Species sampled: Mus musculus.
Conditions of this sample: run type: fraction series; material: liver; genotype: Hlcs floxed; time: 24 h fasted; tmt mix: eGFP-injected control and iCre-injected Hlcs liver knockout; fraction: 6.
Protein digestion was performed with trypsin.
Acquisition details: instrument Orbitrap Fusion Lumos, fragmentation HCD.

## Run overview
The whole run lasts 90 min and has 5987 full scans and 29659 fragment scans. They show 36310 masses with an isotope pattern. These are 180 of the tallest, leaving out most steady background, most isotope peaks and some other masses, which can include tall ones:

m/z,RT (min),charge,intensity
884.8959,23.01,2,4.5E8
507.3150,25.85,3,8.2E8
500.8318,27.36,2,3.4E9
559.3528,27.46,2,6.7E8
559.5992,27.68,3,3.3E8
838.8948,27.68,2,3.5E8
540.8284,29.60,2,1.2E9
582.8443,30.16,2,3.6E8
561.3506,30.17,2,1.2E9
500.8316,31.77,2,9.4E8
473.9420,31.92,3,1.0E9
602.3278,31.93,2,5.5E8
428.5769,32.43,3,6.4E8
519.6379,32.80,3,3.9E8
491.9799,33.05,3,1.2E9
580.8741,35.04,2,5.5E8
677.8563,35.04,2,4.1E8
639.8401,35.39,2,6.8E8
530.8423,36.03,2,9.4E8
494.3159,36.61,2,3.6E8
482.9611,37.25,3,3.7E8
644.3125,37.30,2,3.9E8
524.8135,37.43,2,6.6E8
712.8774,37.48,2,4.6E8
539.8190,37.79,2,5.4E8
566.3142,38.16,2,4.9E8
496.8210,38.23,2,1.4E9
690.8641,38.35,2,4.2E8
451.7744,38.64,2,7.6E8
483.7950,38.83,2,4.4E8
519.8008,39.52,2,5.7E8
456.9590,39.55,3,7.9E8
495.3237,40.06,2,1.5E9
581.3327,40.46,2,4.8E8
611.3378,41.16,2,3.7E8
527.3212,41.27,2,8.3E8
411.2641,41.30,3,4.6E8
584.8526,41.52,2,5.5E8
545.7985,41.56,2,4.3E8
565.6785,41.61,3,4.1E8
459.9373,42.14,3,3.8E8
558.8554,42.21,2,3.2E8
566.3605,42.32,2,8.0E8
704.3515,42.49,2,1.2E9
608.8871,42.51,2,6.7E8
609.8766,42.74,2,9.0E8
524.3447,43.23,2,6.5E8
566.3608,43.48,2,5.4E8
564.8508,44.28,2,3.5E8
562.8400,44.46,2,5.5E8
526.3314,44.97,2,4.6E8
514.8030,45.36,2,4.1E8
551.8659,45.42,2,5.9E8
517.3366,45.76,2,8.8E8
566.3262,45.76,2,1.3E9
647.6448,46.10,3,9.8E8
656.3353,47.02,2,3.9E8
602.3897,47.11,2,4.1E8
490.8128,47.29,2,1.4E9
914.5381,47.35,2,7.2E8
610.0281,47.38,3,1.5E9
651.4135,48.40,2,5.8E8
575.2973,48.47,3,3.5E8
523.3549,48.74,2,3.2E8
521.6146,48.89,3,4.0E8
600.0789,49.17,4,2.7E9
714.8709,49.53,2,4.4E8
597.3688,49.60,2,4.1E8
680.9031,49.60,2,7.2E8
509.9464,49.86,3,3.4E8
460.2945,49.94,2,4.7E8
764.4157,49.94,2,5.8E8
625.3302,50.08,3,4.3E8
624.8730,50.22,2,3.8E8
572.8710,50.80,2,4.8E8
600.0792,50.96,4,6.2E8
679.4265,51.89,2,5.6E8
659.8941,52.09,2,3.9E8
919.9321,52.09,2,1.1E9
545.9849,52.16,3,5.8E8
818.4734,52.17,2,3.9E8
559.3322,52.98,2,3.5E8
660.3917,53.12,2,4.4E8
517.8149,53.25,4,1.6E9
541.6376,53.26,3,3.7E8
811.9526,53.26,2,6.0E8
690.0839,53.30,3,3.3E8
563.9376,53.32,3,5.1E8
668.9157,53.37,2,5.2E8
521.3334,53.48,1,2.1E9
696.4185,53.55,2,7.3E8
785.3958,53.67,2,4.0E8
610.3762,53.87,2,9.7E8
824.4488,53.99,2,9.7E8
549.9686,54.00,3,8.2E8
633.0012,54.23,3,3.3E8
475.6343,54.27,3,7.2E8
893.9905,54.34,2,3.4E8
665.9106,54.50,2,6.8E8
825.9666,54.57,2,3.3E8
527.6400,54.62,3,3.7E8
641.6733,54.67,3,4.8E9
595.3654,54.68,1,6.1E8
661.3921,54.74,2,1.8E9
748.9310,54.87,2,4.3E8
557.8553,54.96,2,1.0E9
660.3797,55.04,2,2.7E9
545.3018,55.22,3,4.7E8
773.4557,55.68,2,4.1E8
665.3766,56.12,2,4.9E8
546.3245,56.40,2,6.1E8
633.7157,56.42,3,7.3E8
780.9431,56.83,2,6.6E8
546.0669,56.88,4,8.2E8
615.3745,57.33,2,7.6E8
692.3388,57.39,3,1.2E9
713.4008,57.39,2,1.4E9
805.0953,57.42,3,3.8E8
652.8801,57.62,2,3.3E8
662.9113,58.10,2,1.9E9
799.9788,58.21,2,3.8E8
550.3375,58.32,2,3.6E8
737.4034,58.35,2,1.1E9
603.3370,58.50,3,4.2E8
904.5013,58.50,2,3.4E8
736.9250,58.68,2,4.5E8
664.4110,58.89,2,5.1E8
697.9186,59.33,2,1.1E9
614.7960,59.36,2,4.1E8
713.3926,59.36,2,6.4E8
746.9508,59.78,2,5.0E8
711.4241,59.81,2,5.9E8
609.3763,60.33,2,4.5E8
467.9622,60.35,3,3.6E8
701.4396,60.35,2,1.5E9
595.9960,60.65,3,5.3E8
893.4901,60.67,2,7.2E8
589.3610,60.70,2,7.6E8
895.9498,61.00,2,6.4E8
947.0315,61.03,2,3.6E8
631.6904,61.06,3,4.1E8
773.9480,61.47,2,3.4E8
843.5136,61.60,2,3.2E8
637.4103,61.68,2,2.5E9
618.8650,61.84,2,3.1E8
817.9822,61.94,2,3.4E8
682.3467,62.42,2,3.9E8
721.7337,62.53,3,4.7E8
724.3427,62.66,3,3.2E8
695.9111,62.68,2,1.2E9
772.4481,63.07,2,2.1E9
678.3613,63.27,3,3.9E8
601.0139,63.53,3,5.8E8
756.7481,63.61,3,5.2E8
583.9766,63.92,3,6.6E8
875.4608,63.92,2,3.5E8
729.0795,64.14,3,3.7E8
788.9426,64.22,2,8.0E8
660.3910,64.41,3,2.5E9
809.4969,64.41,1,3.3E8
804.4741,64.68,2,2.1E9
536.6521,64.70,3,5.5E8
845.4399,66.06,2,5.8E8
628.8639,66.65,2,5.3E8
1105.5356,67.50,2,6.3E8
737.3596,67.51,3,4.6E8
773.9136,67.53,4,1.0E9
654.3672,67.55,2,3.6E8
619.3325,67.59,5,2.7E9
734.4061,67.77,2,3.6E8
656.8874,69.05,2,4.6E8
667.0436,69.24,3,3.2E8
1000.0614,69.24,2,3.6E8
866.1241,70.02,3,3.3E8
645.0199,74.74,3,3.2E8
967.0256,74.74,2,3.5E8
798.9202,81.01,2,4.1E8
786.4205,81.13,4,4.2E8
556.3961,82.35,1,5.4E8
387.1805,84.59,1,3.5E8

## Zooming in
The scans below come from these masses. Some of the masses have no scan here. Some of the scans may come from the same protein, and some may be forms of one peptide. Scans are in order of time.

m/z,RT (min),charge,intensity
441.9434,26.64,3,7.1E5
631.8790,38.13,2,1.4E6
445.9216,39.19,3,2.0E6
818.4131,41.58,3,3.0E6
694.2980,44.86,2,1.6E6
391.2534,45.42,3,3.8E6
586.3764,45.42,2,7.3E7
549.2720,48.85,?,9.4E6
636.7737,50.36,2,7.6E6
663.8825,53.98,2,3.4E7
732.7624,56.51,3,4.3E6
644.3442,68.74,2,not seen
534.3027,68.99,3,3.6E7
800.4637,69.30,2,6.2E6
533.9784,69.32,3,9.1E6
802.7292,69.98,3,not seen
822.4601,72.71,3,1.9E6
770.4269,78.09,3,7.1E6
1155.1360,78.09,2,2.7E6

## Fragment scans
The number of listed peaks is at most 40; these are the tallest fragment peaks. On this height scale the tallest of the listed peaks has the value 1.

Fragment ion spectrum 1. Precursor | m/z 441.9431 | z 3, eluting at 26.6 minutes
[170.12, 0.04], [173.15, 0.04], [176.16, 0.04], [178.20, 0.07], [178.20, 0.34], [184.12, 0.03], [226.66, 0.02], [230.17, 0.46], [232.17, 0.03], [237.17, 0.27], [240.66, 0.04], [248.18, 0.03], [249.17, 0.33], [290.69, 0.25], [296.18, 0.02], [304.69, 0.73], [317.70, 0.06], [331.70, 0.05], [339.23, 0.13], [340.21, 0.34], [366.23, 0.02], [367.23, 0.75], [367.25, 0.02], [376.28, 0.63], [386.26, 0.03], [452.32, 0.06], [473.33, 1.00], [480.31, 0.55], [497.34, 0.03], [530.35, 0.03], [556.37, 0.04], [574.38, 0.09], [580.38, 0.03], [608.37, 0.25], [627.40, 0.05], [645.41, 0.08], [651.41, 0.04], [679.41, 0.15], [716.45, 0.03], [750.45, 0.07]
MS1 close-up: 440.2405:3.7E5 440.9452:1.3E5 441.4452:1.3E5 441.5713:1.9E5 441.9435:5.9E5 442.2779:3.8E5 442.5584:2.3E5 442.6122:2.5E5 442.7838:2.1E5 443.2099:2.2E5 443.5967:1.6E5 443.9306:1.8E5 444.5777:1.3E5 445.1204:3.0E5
Fragment annotation: 376.28 y1+ +K(+229.16); 473.33 y2+ +P; 237.17 y2++; 574.38 y3+ +T; 645.41 y4+ +A; 679.41 b4+; 340.21 b4++; 750.45 b5+ +A; 556.37 y3-H2O+; 627.40 y4-H2O+; 331.70 b4-NH3++; 651.41 a4+; 230.17 tag ion
Possible sequences:
* (+229.16)-VNHVATPK(+229.16) [70%]

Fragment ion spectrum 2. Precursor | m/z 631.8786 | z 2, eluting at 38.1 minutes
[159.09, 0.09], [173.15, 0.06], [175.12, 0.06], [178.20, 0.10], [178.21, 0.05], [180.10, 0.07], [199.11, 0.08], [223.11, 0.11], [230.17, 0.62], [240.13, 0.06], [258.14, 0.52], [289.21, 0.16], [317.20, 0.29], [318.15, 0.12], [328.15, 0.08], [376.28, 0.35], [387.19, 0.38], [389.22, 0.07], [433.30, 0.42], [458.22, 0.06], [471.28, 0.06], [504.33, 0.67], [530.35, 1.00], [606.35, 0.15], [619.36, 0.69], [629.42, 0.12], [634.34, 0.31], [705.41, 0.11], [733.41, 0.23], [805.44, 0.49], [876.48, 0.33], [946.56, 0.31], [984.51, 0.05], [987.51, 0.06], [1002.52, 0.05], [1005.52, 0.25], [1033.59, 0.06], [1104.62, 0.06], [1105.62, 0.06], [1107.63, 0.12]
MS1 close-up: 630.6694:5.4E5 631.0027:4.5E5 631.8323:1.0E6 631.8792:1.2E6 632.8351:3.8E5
Fragment annotation: 376.28 y1+ +K(+229.16); 433.30 y2+ +G; 530.35 y3+ +P; 629.42 y4+ +V; 946.56 y7+ +PGY; 317.20 b1+ +(+229.16)-S; 471.28 b3+ +PG; 634.34 b4+ +Y; 733.41 b5+ +V; 289.21 a1+; 606.35 a4+; 705.41 a5+; 318.15 PGY internal; 230.17 tag ion
Possible sequences:
* (+229.16)-SPGYVPGK(+229.16) [99%]

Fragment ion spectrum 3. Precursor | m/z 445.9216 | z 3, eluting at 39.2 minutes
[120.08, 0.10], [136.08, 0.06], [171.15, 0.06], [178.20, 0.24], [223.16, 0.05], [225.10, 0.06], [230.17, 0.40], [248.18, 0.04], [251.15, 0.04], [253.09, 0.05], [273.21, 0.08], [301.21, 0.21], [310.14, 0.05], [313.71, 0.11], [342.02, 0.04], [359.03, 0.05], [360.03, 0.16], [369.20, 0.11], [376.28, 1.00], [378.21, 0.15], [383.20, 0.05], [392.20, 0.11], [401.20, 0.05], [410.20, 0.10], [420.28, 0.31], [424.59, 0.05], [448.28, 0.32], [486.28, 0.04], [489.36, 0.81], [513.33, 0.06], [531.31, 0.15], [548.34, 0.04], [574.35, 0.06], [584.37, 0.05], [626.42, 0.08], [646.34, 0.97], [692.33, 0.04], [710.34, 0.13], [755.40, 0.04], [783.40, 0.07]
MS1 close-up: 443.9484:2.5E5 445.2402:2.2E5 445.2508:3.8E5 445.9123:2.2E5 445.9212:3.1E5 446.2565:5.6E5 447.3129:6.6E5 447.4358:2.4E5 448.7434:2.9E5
Fragment annotation: 376.28 y1+ +K(+229.16); 489.36 y2+ +L; 626.42 y3+ +H; 313.71 y3++; 301.21 b1+ +(+229.16)-A; 448.28 b2+ +F; 710.34 b4+ +M(+15.99)D; 531.31 b3-CH4SO+; 646.34 b4-CH4SO+; 692.33 b4-H2O+; 783.40 b5-CH4SO+; 273.21 a1+; 420.28 a2+; 424.59 p-CH4SO+++; 223.16 HL-CO internal; 225.10 DH-CO internal; 251.15 HL internal; 253.09 DH internal; 120.08 imm(F); 230.17 tag ion
Possible sequences:
* (+229.16)-AFM(+15.99)DHLK(+229.16) [99%]

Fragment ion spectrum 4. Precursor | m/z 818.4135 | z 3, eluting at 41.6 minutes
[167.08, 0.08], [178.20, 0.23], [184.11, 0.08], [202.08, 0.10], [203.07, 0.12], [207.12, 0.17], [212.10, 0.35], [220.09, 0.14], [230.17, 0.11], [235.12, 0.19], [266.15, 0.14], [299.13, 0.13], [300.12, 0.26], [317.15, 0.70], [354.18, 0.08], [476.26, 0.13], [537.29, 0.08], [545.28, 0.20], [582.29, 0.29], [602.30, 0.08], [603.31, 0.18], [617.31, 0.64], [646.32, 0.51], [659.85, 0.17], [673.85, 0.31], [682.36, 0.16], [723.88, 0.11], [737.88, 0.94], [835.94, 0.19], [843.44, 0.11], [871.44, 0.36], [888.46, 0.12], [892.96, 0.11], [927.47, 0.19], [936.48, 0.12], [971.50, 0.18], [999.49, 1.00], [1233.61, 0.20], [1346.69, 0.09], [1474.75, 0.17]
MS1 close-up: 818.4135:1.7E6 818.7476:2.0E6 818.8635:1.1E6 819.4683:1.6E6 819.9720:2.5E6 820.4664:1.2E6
Fragment annotation: 220.09 y2+ +NS; 317.15 y3+ +P; 582.29 y6+ +PPA; 545.28 b3+ +(+229.16)-GEE; 646.32 b4+ +T; 871.44 b6+ +PQ; 999.49 b7+ +Q; 1233.61 b9+ +PH; 617.31 b9++; 1346.69 b10+ +L; 673.85 b10++; 1474.75 b11+ +Q; 737.88 b11++; 835.94 b13++ +PV; 892.96 b14++ +N; 936.48 b15++ +S; 202.08 y2-H2O+; 203.07 y2-NH3+; 299.13 y3-H2O+; 300.12 y3-NH3+; 927.47 b15-H2O++; 843.44 a6+; 971.50 a7+; 184.11 PN-CO internal; 207.12 PH-CO internal; 212.10 PN internal; 235.12 PH internal; 266.15 PPA internal; 354.18 PQQ internal; 476.26 QPHL internal; 230.17 tag ion
Possible sequences:
* (+229.16)-GEETPQQPHLQPVNSPPAPNS [99%]

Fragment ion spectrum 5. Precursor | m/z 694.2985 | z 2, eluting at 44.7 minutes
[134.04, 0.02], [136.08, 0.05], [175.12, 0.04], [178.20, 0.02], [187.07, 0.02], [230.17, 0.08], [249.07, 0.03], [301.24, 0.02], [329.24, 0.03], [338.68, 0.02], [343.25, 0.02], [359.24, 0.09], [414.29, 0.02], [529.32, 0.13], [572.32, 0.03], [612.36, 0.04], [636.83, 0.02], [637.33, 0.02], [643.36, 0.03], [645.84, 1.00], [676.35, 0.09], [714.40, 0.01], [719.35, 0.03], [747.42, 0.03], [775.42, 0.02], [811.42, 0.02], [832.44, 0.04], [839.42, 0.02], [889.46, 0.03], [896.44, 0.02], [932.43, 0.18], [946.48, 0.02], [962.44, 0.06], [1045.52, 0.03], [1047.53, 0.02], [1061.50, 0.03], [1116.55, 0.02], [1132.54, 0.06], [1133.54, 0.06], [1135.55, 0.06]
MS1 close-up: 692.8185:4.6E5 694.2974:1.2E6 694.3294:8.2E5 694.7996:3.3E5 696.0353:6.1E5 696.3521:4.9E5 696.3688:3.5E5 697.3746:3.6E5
Fragment annotation: 134.04 y1+ +D; 249.07 y2+ +D; 343.25 b1+ +(+229.16)-L; 414.29 b2+ +A; 529.32 b3+ +D; 676.35 b4+ +M(+15.99); 839.42 b5+ +Y; 896.44 b6+ +G; 612.36 b4-CH4SO+; 775.42 b5-CH4SO+; 832.44 b6-CH4SO+; 889.46 b7-CH4SO+; 946.48 b8-CH4SO+; 811.42 a5+; 136.08 imm(Y); 230.17 tag ion
Possible sequences:
* (+229.16)-LADM(+15.99)YGGGEDD [99%]

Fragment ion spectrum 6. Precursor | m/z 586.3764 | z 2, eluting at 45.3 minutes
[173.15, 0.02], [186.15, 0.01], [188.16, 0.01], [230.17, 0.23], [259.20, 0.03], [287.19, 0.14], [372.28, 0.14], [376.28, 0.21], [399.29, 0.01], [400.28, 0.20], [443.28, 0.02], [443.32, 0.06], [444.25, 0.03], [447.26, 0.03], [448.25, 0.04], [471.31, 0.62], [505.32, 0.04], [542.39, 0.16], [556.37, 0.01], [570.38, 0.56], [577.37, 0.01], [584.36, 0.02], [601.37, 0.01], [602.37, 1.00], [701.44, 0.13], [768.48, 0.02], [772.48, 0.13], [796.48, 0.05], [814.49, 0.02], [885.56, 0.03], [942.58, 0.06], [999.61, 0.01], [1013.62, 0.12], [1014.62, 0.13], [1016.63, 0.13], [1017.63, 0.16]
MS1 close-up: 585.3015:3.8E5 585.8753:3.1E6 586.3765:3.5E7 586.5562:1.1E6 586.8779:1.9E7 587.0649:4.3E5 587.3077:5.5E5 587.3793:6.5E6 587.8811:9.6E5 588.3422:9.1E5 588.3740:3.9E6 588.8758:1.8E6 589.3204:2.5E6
Fragment annotation: 376.28 y1+ +K(+229.16); 505.32 y2+ +E; 602.37 y3+ +P; 701.44 y4+ +V; 772.48 y5+ +A; 885.56 y6+ +I; 443.28 y6++; 287.19 b1+ +(+229.16)-G; 400.28 b2+ +I; 471.31 b3+ +A; 570.38 b4+ +V; 796.48 b6+ +PE; 584.36 y3-H2O+; 259.20 a1+; 372.28 a2+; 443.32 a3+; 542.39 a4+; 768.48 a6+; 577.37 p-H2O++; 230.17 tag ion
Possible sequences:
* (+229.16)-GIAVPEK(+229.16) [99%]

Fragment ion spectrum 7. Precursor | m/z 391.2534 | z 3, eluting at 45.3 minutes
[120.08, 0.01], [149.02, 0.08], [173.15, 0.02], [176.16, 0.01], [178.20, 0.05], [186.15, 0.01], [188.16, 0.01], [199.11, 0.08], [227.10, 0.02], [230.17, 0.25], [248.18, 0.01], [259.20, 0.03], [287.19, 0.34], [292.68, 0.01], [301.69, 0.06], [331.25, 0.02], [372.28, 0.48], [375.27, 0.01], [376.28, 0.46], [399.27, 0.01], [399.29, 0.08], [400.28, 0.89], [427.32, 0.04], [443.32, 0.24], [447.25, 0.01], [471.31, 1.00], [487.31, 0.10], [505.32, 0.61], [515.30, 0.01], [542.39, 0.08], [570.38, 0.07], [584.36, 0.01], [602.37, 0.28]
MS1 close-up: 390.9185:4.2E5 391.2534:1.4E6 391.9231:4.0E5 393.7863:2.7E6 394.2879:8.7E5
Same neutral mass as scan 6, at another charge and at about the same time. Recurring here: scan 6's b1+, b2+, b3+, b4+, y1+, y2+ and y3+.
Fragment annotation: 376.28 y1+ +K(+229.16); 505.32 y2+ +E; 602.37 y3+ +P; 301.69 y3++; 287.19 b1+ +(+229.16)-G; 400.28 b2+ +I; 471.31 b3+ +A; 570.38 b4+ +V; 487.31 y2-H2O+; 584.36 y3-H2O+; 292.68 y3-H2O++; 259.20 a1+; 372.28 a2+; 443.32 a3+; 542.39 a4+; 199.11 PE-CO internal; 227.10 PE internal; 230.17 tag ion
Possible sequences:
* (+229.16)-GIAVPEK(+229.16) [98%]

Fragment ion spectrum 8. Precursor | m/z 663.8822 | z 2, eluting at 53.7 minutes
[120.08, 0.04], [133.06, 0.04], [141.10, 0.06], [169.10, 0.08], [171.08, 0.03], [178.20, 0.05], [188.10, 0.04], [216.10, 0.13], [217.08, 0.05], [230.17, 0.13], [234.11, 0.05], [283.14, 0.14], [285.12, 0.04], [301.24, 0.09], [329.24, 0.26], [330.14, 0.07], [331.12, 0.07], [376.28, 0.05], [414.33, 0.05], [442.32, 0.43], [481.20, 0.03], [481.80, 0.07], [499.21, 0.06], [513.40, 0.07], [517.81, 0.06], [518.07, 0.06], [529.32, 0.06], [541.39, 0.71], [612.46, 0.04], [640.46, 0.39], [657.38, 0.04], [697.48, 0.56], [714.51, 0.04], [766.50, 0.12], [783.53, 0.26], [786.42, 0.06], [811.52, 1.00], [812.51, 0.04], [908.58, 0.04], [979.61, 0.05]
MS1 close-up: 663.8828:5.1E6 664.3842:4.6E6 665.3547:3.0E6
Fragment annotation: 133.06 y1+ +N; 234.11 y2+ +T; 329.24 b1+ +(+229.16)-V; 442.32 b2+ +I; 541.39 b3+ +V; 640.46 b4+ +V; 697.48 b5+ +G; 811.52 b6+ +N; 908.58 b7+ +P; 979.61 b8+ +A; 216.10 y2-H2O+; 217.08 y2-NH3+; 330.14 y3-H2O+; 331.12 y3-NH3+; 499.21 y5-NH3+; 301.24 a1+; 414.33 a2+; 513.40 a3+; 612.46 a4+; 783.53 a6+; 141.10 PA-CO internal; 169.10 PA internal; 283.14 NPA internal; 230.17 tag ion
Possible sequences:
* (+229.16)-VIVVGNPANTN [99%]

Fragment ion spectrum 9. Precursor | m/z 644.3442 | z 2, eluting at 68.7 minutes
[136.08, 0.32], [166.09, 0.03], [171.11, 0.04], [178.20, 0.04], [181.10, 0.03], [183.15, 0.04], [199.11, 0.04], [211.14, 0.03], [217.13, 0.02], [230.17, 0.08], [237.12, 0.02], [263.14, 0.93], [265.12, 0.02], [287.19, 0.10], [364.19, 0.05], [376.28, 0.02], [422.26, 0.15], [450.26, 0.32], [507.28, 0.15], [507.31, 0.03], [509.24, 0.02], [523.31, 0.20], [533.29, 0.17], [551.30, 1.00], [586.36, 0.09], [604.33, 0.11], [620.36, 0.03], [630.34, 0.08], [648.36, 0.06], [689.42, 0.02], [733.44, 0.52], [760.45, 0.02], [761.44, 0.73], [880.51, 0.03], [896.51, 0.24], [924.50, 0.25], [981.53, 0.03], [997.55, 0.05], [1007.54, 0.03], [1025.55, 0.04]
Fragment annotation: 166.09 y1+ +F; 263.14 y2+ +P; 364.19 y3+ +T; 287.19 b1+ +(+229.16)-G; 450.26 b2+ +Y; 551.30 b3+ +T; 648.36 b4+ +P; 761.44 b5+ +I; 924.50 b6+ +Y; 1025.55 b7+ +T; 509.24 y4-H2O+; 533.29 b3-H2O+; 630.34 b4-H2O+; 1007.54 b7-H2O+; 422.26 a2+; 523.31 a3+; 620.36 a4+; 733.44 a5+; 896.51 a6+; 997.55 a7+; 171.11 TP-CO internal; 181.10 TP-H2O internal; 183.15 PI-CO internal; 199.11 TP internal; 211.14 PI internal; 237.12 YT-CO internal; 265.12 YT internal; 136.08 imm(Y); 230.17 tag ion
Possible sequences:
* (+229.16)-GYTPIYTPF [99%]

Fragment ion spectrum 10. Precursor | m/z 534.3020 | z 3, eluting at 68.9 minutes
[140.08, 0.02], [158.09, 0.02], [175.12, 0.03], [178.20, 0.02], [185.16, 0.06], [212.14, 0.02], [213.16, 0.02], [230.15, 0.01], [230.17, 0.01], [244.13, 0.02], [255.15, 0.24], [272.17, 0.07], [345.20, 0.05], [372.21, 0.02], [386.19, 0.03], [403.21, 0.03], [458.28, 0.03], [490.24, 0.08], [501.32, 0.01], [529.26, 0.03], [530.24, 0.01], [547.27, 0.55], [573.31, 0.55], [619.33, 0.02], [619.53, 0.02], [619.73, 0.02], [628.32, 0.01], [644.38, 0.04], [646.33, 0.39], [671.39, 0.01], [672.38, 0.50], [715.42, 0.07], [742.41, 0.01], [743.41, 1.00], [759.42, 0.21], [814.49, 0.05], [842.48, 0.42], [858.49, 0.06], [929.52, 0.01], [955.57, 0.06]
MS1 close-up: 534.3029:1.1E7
Fragment annotation: 175.12 y1+ +R; 272.17 y2+ +P; 403.21 y3+ +M; 490.24 y4+ +S; 547.27 y5+ +G; 646.33 y6+ +V; 759.42 y7+ +L; 858.49 y8+ +V; 929.52 y9+ +A; 345.20 b1+ +(+229.16)-D; 458.28 b2+ +L; 573.31 b3+ +D; 672.38 b4+ +V; 743.41 b5+ +A; 842.48 b6+ +V; 955.57 b7+ +L; 158.09 y1-NH3+; 255.15 y2-NH3+; 386.19 y3-NH3+; 529.26 y5-H2O+; 530.24 y5-NH3+; 628.32 y6-H2O+; 644.38 a4+; 715.42 a5+; 814.49 a6+; 185.16 VL-CO internal; 213.16 VL internal; 244.13 VGS internal; 230.17 tag ion
Possible sequences:
* (+229.16)-DLDVAVLVGSMPR [99%]

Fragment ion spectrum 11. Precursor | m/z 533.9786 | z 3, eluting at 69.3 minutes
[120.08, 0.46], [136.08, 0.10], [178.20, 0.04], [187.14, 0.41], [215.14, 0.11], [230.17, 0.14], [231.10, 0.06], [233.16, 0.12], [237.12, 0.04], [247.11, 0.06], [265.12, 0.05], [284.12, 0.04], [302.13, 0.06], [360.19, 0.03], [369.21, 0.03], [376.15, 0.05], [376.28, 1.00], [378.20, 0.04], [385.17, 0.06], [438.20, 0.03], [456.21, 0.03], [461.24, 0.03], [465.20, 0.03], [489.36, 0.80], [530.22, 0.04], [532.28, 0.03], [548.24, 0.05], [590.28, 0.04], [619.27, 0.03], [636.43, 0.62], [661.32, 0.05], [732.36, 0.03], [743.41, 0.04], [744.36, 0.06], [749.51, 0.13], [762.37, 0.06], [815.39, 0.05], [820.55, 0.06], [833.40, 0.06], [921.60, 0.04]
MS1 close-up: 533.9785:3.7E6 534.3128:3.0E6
Fragment annotation: 376.28 y1+ +K(+229.16); 489.36 y2+ +I; 636.43 y3+ +F; 749.51 y4+ +L; 820.55 y5+ +A; 921.60 y6+ +T; 215.14 b2+ +TL; 378.20 b3+ +Y; 360.19 b3-H2O+; 461.24 b4-H2O+; 590.28 b5-H2O+; 661.32 b6-H2O+; 762.37 b7-H2O+; 833.40 b8-H2O+; 187.14 a2+; 231.10 TE internal; 237.12 YT-CO internal; 247.11 YT-H2O internal; 265.12 YT internal; 284.12 TEA-H2O internal; 302.13 TEA internal; 465.20 YTEA internal; 120.08 imm(F); 136.08 imm(Y); 230.17 tag ion
Possible sequences:
* TLYTEATALFIK(+229.16) [99%]

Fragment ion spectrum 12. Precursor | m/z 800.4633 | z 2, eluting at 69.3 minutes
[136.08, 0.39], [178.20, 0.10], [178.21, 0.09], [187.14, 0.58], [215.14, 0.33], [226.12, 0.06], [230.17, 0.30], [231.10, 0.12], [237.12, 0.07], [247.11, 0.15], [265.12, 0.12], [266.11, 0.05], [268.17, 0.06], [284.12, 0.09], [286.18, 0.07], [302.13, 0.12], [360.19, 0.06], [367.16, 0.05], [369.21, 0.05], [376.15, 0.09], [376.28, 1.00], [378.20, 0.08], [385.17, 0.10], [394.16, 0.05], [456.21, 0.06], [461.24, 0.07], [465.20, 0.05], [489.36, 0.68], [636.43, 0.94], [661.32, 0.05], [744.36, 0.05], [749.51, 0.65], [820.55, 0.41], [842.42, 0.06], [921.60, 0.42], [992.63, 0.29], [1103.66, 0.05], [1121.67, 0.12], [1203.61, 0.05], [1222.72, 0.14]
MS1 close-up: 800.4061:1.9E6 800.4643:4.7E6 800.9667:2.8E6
Same neutral mass as scan 11, in a different charge state and at about the same time. Shared peaks include scan 11's b2+, b3+, y1+, y2+, y3+, y4+, y5+ and y6+.
Fragment annotation: 376.28 y1+ +K(+229.16); 489.36 y2+ +I; 636.43 y3+ +F; 749.51 y4+ +L; 820.55 y5+ +A; 921.60 y6+ +T; 992.63 y7+ +A; 1121.67 y8+ +E; 1222.72 y9+ +T; 215.14 b2+ +TL; 378.20 b3+ +Y; 1103.66 y8-H2O+; 360.19 b3-H2O+; 461.24 b4-H2O+; 661.32 b6-H2O+; 187.14 a2+; 231.10 TE internal; 237.12 YT-CO internal; 247.11 YT-H2O internal; 265.12 YT internal; 268.17 TAL-H2O internal; 284.12 TEA-H2O internal; 286.18 TAL internal; 302.13 TEA internal; 376.15 YTE-H2O internal; 394.16 YTE internal; 465.20 YTEA internal; 136.08 imm(Y); 230.17 tag ion
Possible sequences:
* TLYTEATALFIK(+229.16) [99%]

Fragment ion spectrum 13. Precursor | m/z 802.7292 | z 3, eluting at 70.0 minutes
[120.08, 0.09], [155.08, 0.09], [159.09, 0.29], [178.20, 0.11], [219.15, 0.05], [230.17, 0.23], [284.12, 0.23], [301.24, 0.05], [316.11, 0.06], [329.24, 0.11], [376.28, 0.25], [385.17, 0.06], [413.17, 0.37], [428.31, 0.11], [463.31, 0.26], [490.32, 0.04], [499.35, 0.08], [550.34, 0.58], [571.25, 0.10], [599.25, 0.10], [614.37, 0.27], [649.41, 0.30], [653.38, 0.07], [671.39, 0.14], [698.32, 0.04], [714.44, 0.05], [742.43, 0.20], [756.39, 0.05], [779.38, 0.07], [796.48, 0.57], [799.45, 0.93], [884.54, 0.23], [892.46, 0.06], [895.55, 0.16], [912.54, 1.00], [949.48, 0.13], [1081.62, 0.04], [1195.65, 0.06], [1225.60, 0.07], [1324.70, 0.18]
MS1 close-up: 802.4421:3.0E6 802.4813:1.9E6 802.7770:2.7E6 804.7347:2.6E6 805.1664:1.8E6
Fragment annotation: 376.28 y1+ +K(+229.16); 490.32 y2+ +N; 653.38 y3+ +Y; 779.38 b5+; 892.46 b6+ +L; 949.48 b7+ +G; 1225.60 b9+ +FE; 120.08 imm(F); 230.17 tag ion
Possible sequences:
* (+229.16)-SFEEGLGFEYAM(+15.99)FYNK(+229.16) [90%]
Probable co-eluting peptide: (+229.16)-VVADGAGLPGEEWVFVSSK(+229.16) (3+, m/z 802.44): 428.31 b2+; 463.31 y2+; 499.35 b3+; 550.34 y3+; 614.37 b4+; 649.41 y4+; 671.39 b5+; 742.43 b6+; 796.48 y5+; 799.45 b7+; 895.55 y6+; 912.54 b8+; 1081.62 y7+; 1195.65 b11+; 1324.70 b12+

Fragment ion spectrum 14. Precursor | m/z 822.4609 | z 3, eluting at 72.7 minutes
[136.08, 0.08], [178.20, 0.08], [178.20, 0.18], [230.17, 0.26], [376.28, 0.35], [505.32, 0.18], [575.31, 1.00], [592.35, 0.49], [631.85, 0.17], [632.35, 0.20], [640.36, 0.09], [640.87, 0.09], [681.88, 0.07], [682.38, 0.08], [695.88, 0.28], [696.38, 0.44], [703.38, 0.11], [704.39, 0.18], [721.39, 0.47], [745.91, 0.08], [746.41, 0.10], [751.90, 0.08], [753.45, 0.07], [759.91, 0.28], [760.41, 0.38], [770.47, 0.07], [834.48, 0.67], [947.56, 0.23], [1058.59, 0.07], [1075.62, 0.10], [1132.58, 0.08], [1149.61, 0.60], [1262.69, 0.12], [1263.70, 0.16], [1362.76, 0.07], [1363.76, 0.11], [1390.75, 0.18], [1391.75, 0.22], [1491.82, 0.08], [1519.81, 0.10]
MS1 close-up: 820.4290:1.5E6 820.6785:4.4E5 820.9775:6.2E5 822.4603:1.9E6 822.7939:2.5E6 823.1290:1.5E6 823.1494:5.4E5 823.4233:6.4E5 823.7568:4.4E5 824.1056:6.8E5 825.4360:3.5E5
Fragment annotation: 376.28 y1+ +K(+229.16); 505.32 y2+ +E; 592.35 y3+ +S; 721.39 y4+ +E; 834.48 y5+ +L; 947.56 y6+ +I; 1075.62 y7+ +Q; 770.47 b5+; 1149.61 b8+ +YTD; 575.31 b8++; 1262.69 b9+ +L; 631.85 b9++; 1390.75 b10+ +Q; 695.88 b10++; 759.91 b11++ +Q; 703.38 y4-H2O+; 1058.59 y7-NH3+; 753.45 b5-NH3+; 1132.58 b8-NH3+; 1362.76 a10+; 136.08 imm(Y); 230.17 tag ion; 632.35 b9++ M+1; 696.38 b10++ M+1; 760.41 b11++ M+1; 1263.70 b9+ M+1; 1363.76 a10+ M+1; 1391.75 b10+ M+1
Possible sequences:
* (+229.16)-RLEAAYTDLQQILESEK(+229.16) [99%]

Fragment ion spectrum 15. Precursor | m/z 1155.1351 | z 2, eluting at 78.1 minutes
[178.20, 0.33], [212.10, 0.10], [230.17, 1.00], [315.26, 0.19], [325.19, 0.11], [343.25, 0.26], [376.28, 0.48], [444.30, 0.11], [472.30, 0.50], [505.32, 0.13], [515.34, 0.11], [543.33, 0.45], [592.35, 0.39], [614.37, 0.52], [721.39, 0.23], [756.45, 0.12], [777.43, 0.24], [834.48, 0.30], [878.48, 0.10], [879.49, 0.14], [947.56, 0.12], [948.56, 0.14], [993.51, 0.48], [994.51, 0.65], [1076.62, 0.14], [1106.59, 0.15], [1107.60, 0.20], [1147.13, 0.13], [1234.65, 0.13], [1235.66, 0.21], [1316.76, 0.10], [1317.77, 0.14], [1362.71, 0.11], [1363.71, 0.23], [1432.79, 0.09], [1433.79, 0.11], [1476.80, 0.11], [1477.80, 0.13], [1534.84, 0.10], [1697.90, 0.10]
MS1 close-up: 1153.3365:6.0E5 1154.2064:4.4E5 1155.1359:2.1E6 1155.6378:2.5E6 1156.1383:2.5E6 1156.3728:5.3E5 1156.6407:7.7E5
Compared with scan 14, the neutral mass is about 156.11 Da lighter. Shared peaks include scan 14's y1+, y2+, y3+, y4+, y5+ and y6+. Moved by the same mass: scan 14's b5+ to 614.37 (b4+ here), b8+ to 993.51 (b7+ here), b9+ to 1106.59 (b8+ here), b10+ to 1234.65 (b9+ here).
Fragment annotation: 376.28 y1+ +K(+229.16); 505.32 y2+ +E; 592.35 y3+ +S; 721.39 y4+ +E; 834.48 y5+ +L; 947.56 y6+ +I; 1316.76 y9+ +LQQ; 343.25 b1+ +(+229.16)-L; 472.30 b2+ +E; 543.33 b3+ +A; 614.37 b4+ +A; 777.43 b5+ +Y; 878.48 b6+ +T; 993.51 b7+ +D; 1106.59 b8+ +L; 1234.65 b9+ +Q; 1362.71 b10+ +Q; 315.26 a1+; 444.30 a2+; 515.34 a3+; 230.17 tag ion; 1107.60 b8+ M+1; 1317.77 y9+ M+1
Possible sequences:
* (+229.16)-LEAAYTDLQQILESEK(+229.16) [99%]

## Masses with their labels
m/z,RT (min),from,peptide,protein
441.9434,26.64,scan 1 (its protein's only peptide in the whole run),(+229.16)-VNHVATPK(+229.16) (uncertain),"Zbtb21, if the peptide is right (rests on one peptide)"
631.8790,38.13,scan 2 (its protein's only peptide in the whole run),(+229.16)-SPGYVPGK(+229.16),Cemip2 (rests on one peptide)
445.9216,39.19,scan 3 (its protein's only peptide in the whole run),(+229.16)-AFM(+15.99)DHLK(+229.16),Srcin1 (or a close relative) (rests on one peptide)
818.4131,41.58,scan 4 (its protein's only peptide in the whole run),(+229.16)-GEETPQQPHLQPVNSPPAPNS,Rilp (rests on one peptide)
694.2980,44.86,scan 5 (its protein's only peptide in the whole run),(+229.16)-LADM(+15.99)YGGGEDD,Cdh1 (or a close relative) (rests on one peptide)
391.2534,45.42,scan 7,(+229.16)-GIAVPEK(+229.16),Sars1
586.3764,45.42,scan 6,(+229.16)-GIAVPEK(+229.16),Sars1
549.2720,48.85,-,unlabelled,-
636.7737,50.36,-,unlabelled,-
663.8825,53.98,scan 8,(+229.16)-VIVVGNPANTN,Mdh1
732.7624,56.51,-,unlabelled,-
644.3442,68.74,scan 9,(+229.16)-GYTPIYTPF,Sars1
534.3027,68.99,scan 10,(+229.16)-DLDVAVLVGSMPR,Mdh1
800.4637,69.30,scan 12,TLYTEATALFIK(+229.16),Them4
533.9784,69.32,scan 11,TLYTEATALFIK(+229.16),Them4
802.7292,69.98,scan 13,(+229.16)-SFEEGLGFEYAM(+15.99)FYNK(+229.16),Them4
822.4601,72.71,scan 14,(+229.16)-RLEAAYTDLQQILESEK(+229.16),Tbca
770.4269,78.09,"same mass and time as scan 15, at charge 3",(+229.16)-LEAAYTDLQQILESEK(+229.16),Tbca
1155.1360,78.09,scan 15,(+229.16)-LEAAYTDLQQILESEK(+229.16),Tbca

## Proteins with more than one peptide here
- Scans 6, 7 and 9: 2 peptides of Serine--tRNA ligase, cytoplasmic (Sars1, P26638). These scans cover residues 219-227 and 449-455 of its 512 residues.
- Scans 8 and 10: 2 peptides of Malate dehydrogenase, cytoplasmic (Mdh1, P14152). These scans cover residues 80-92 and 126-136 of its 334 residues.
- Scans 11, 12 and 13: 2 peptides of Acyl-coenzyme A thioesterase THEM4 (Them4, Q3UUI3). These scans cover residues 105-120 and 211-222 of its 230 residues.
- Scans 14 and 15: 2 peptides of Tubulin-specific chaperone A (Tbca, P48428). These scans cover residues 70-86 of its 108 residues.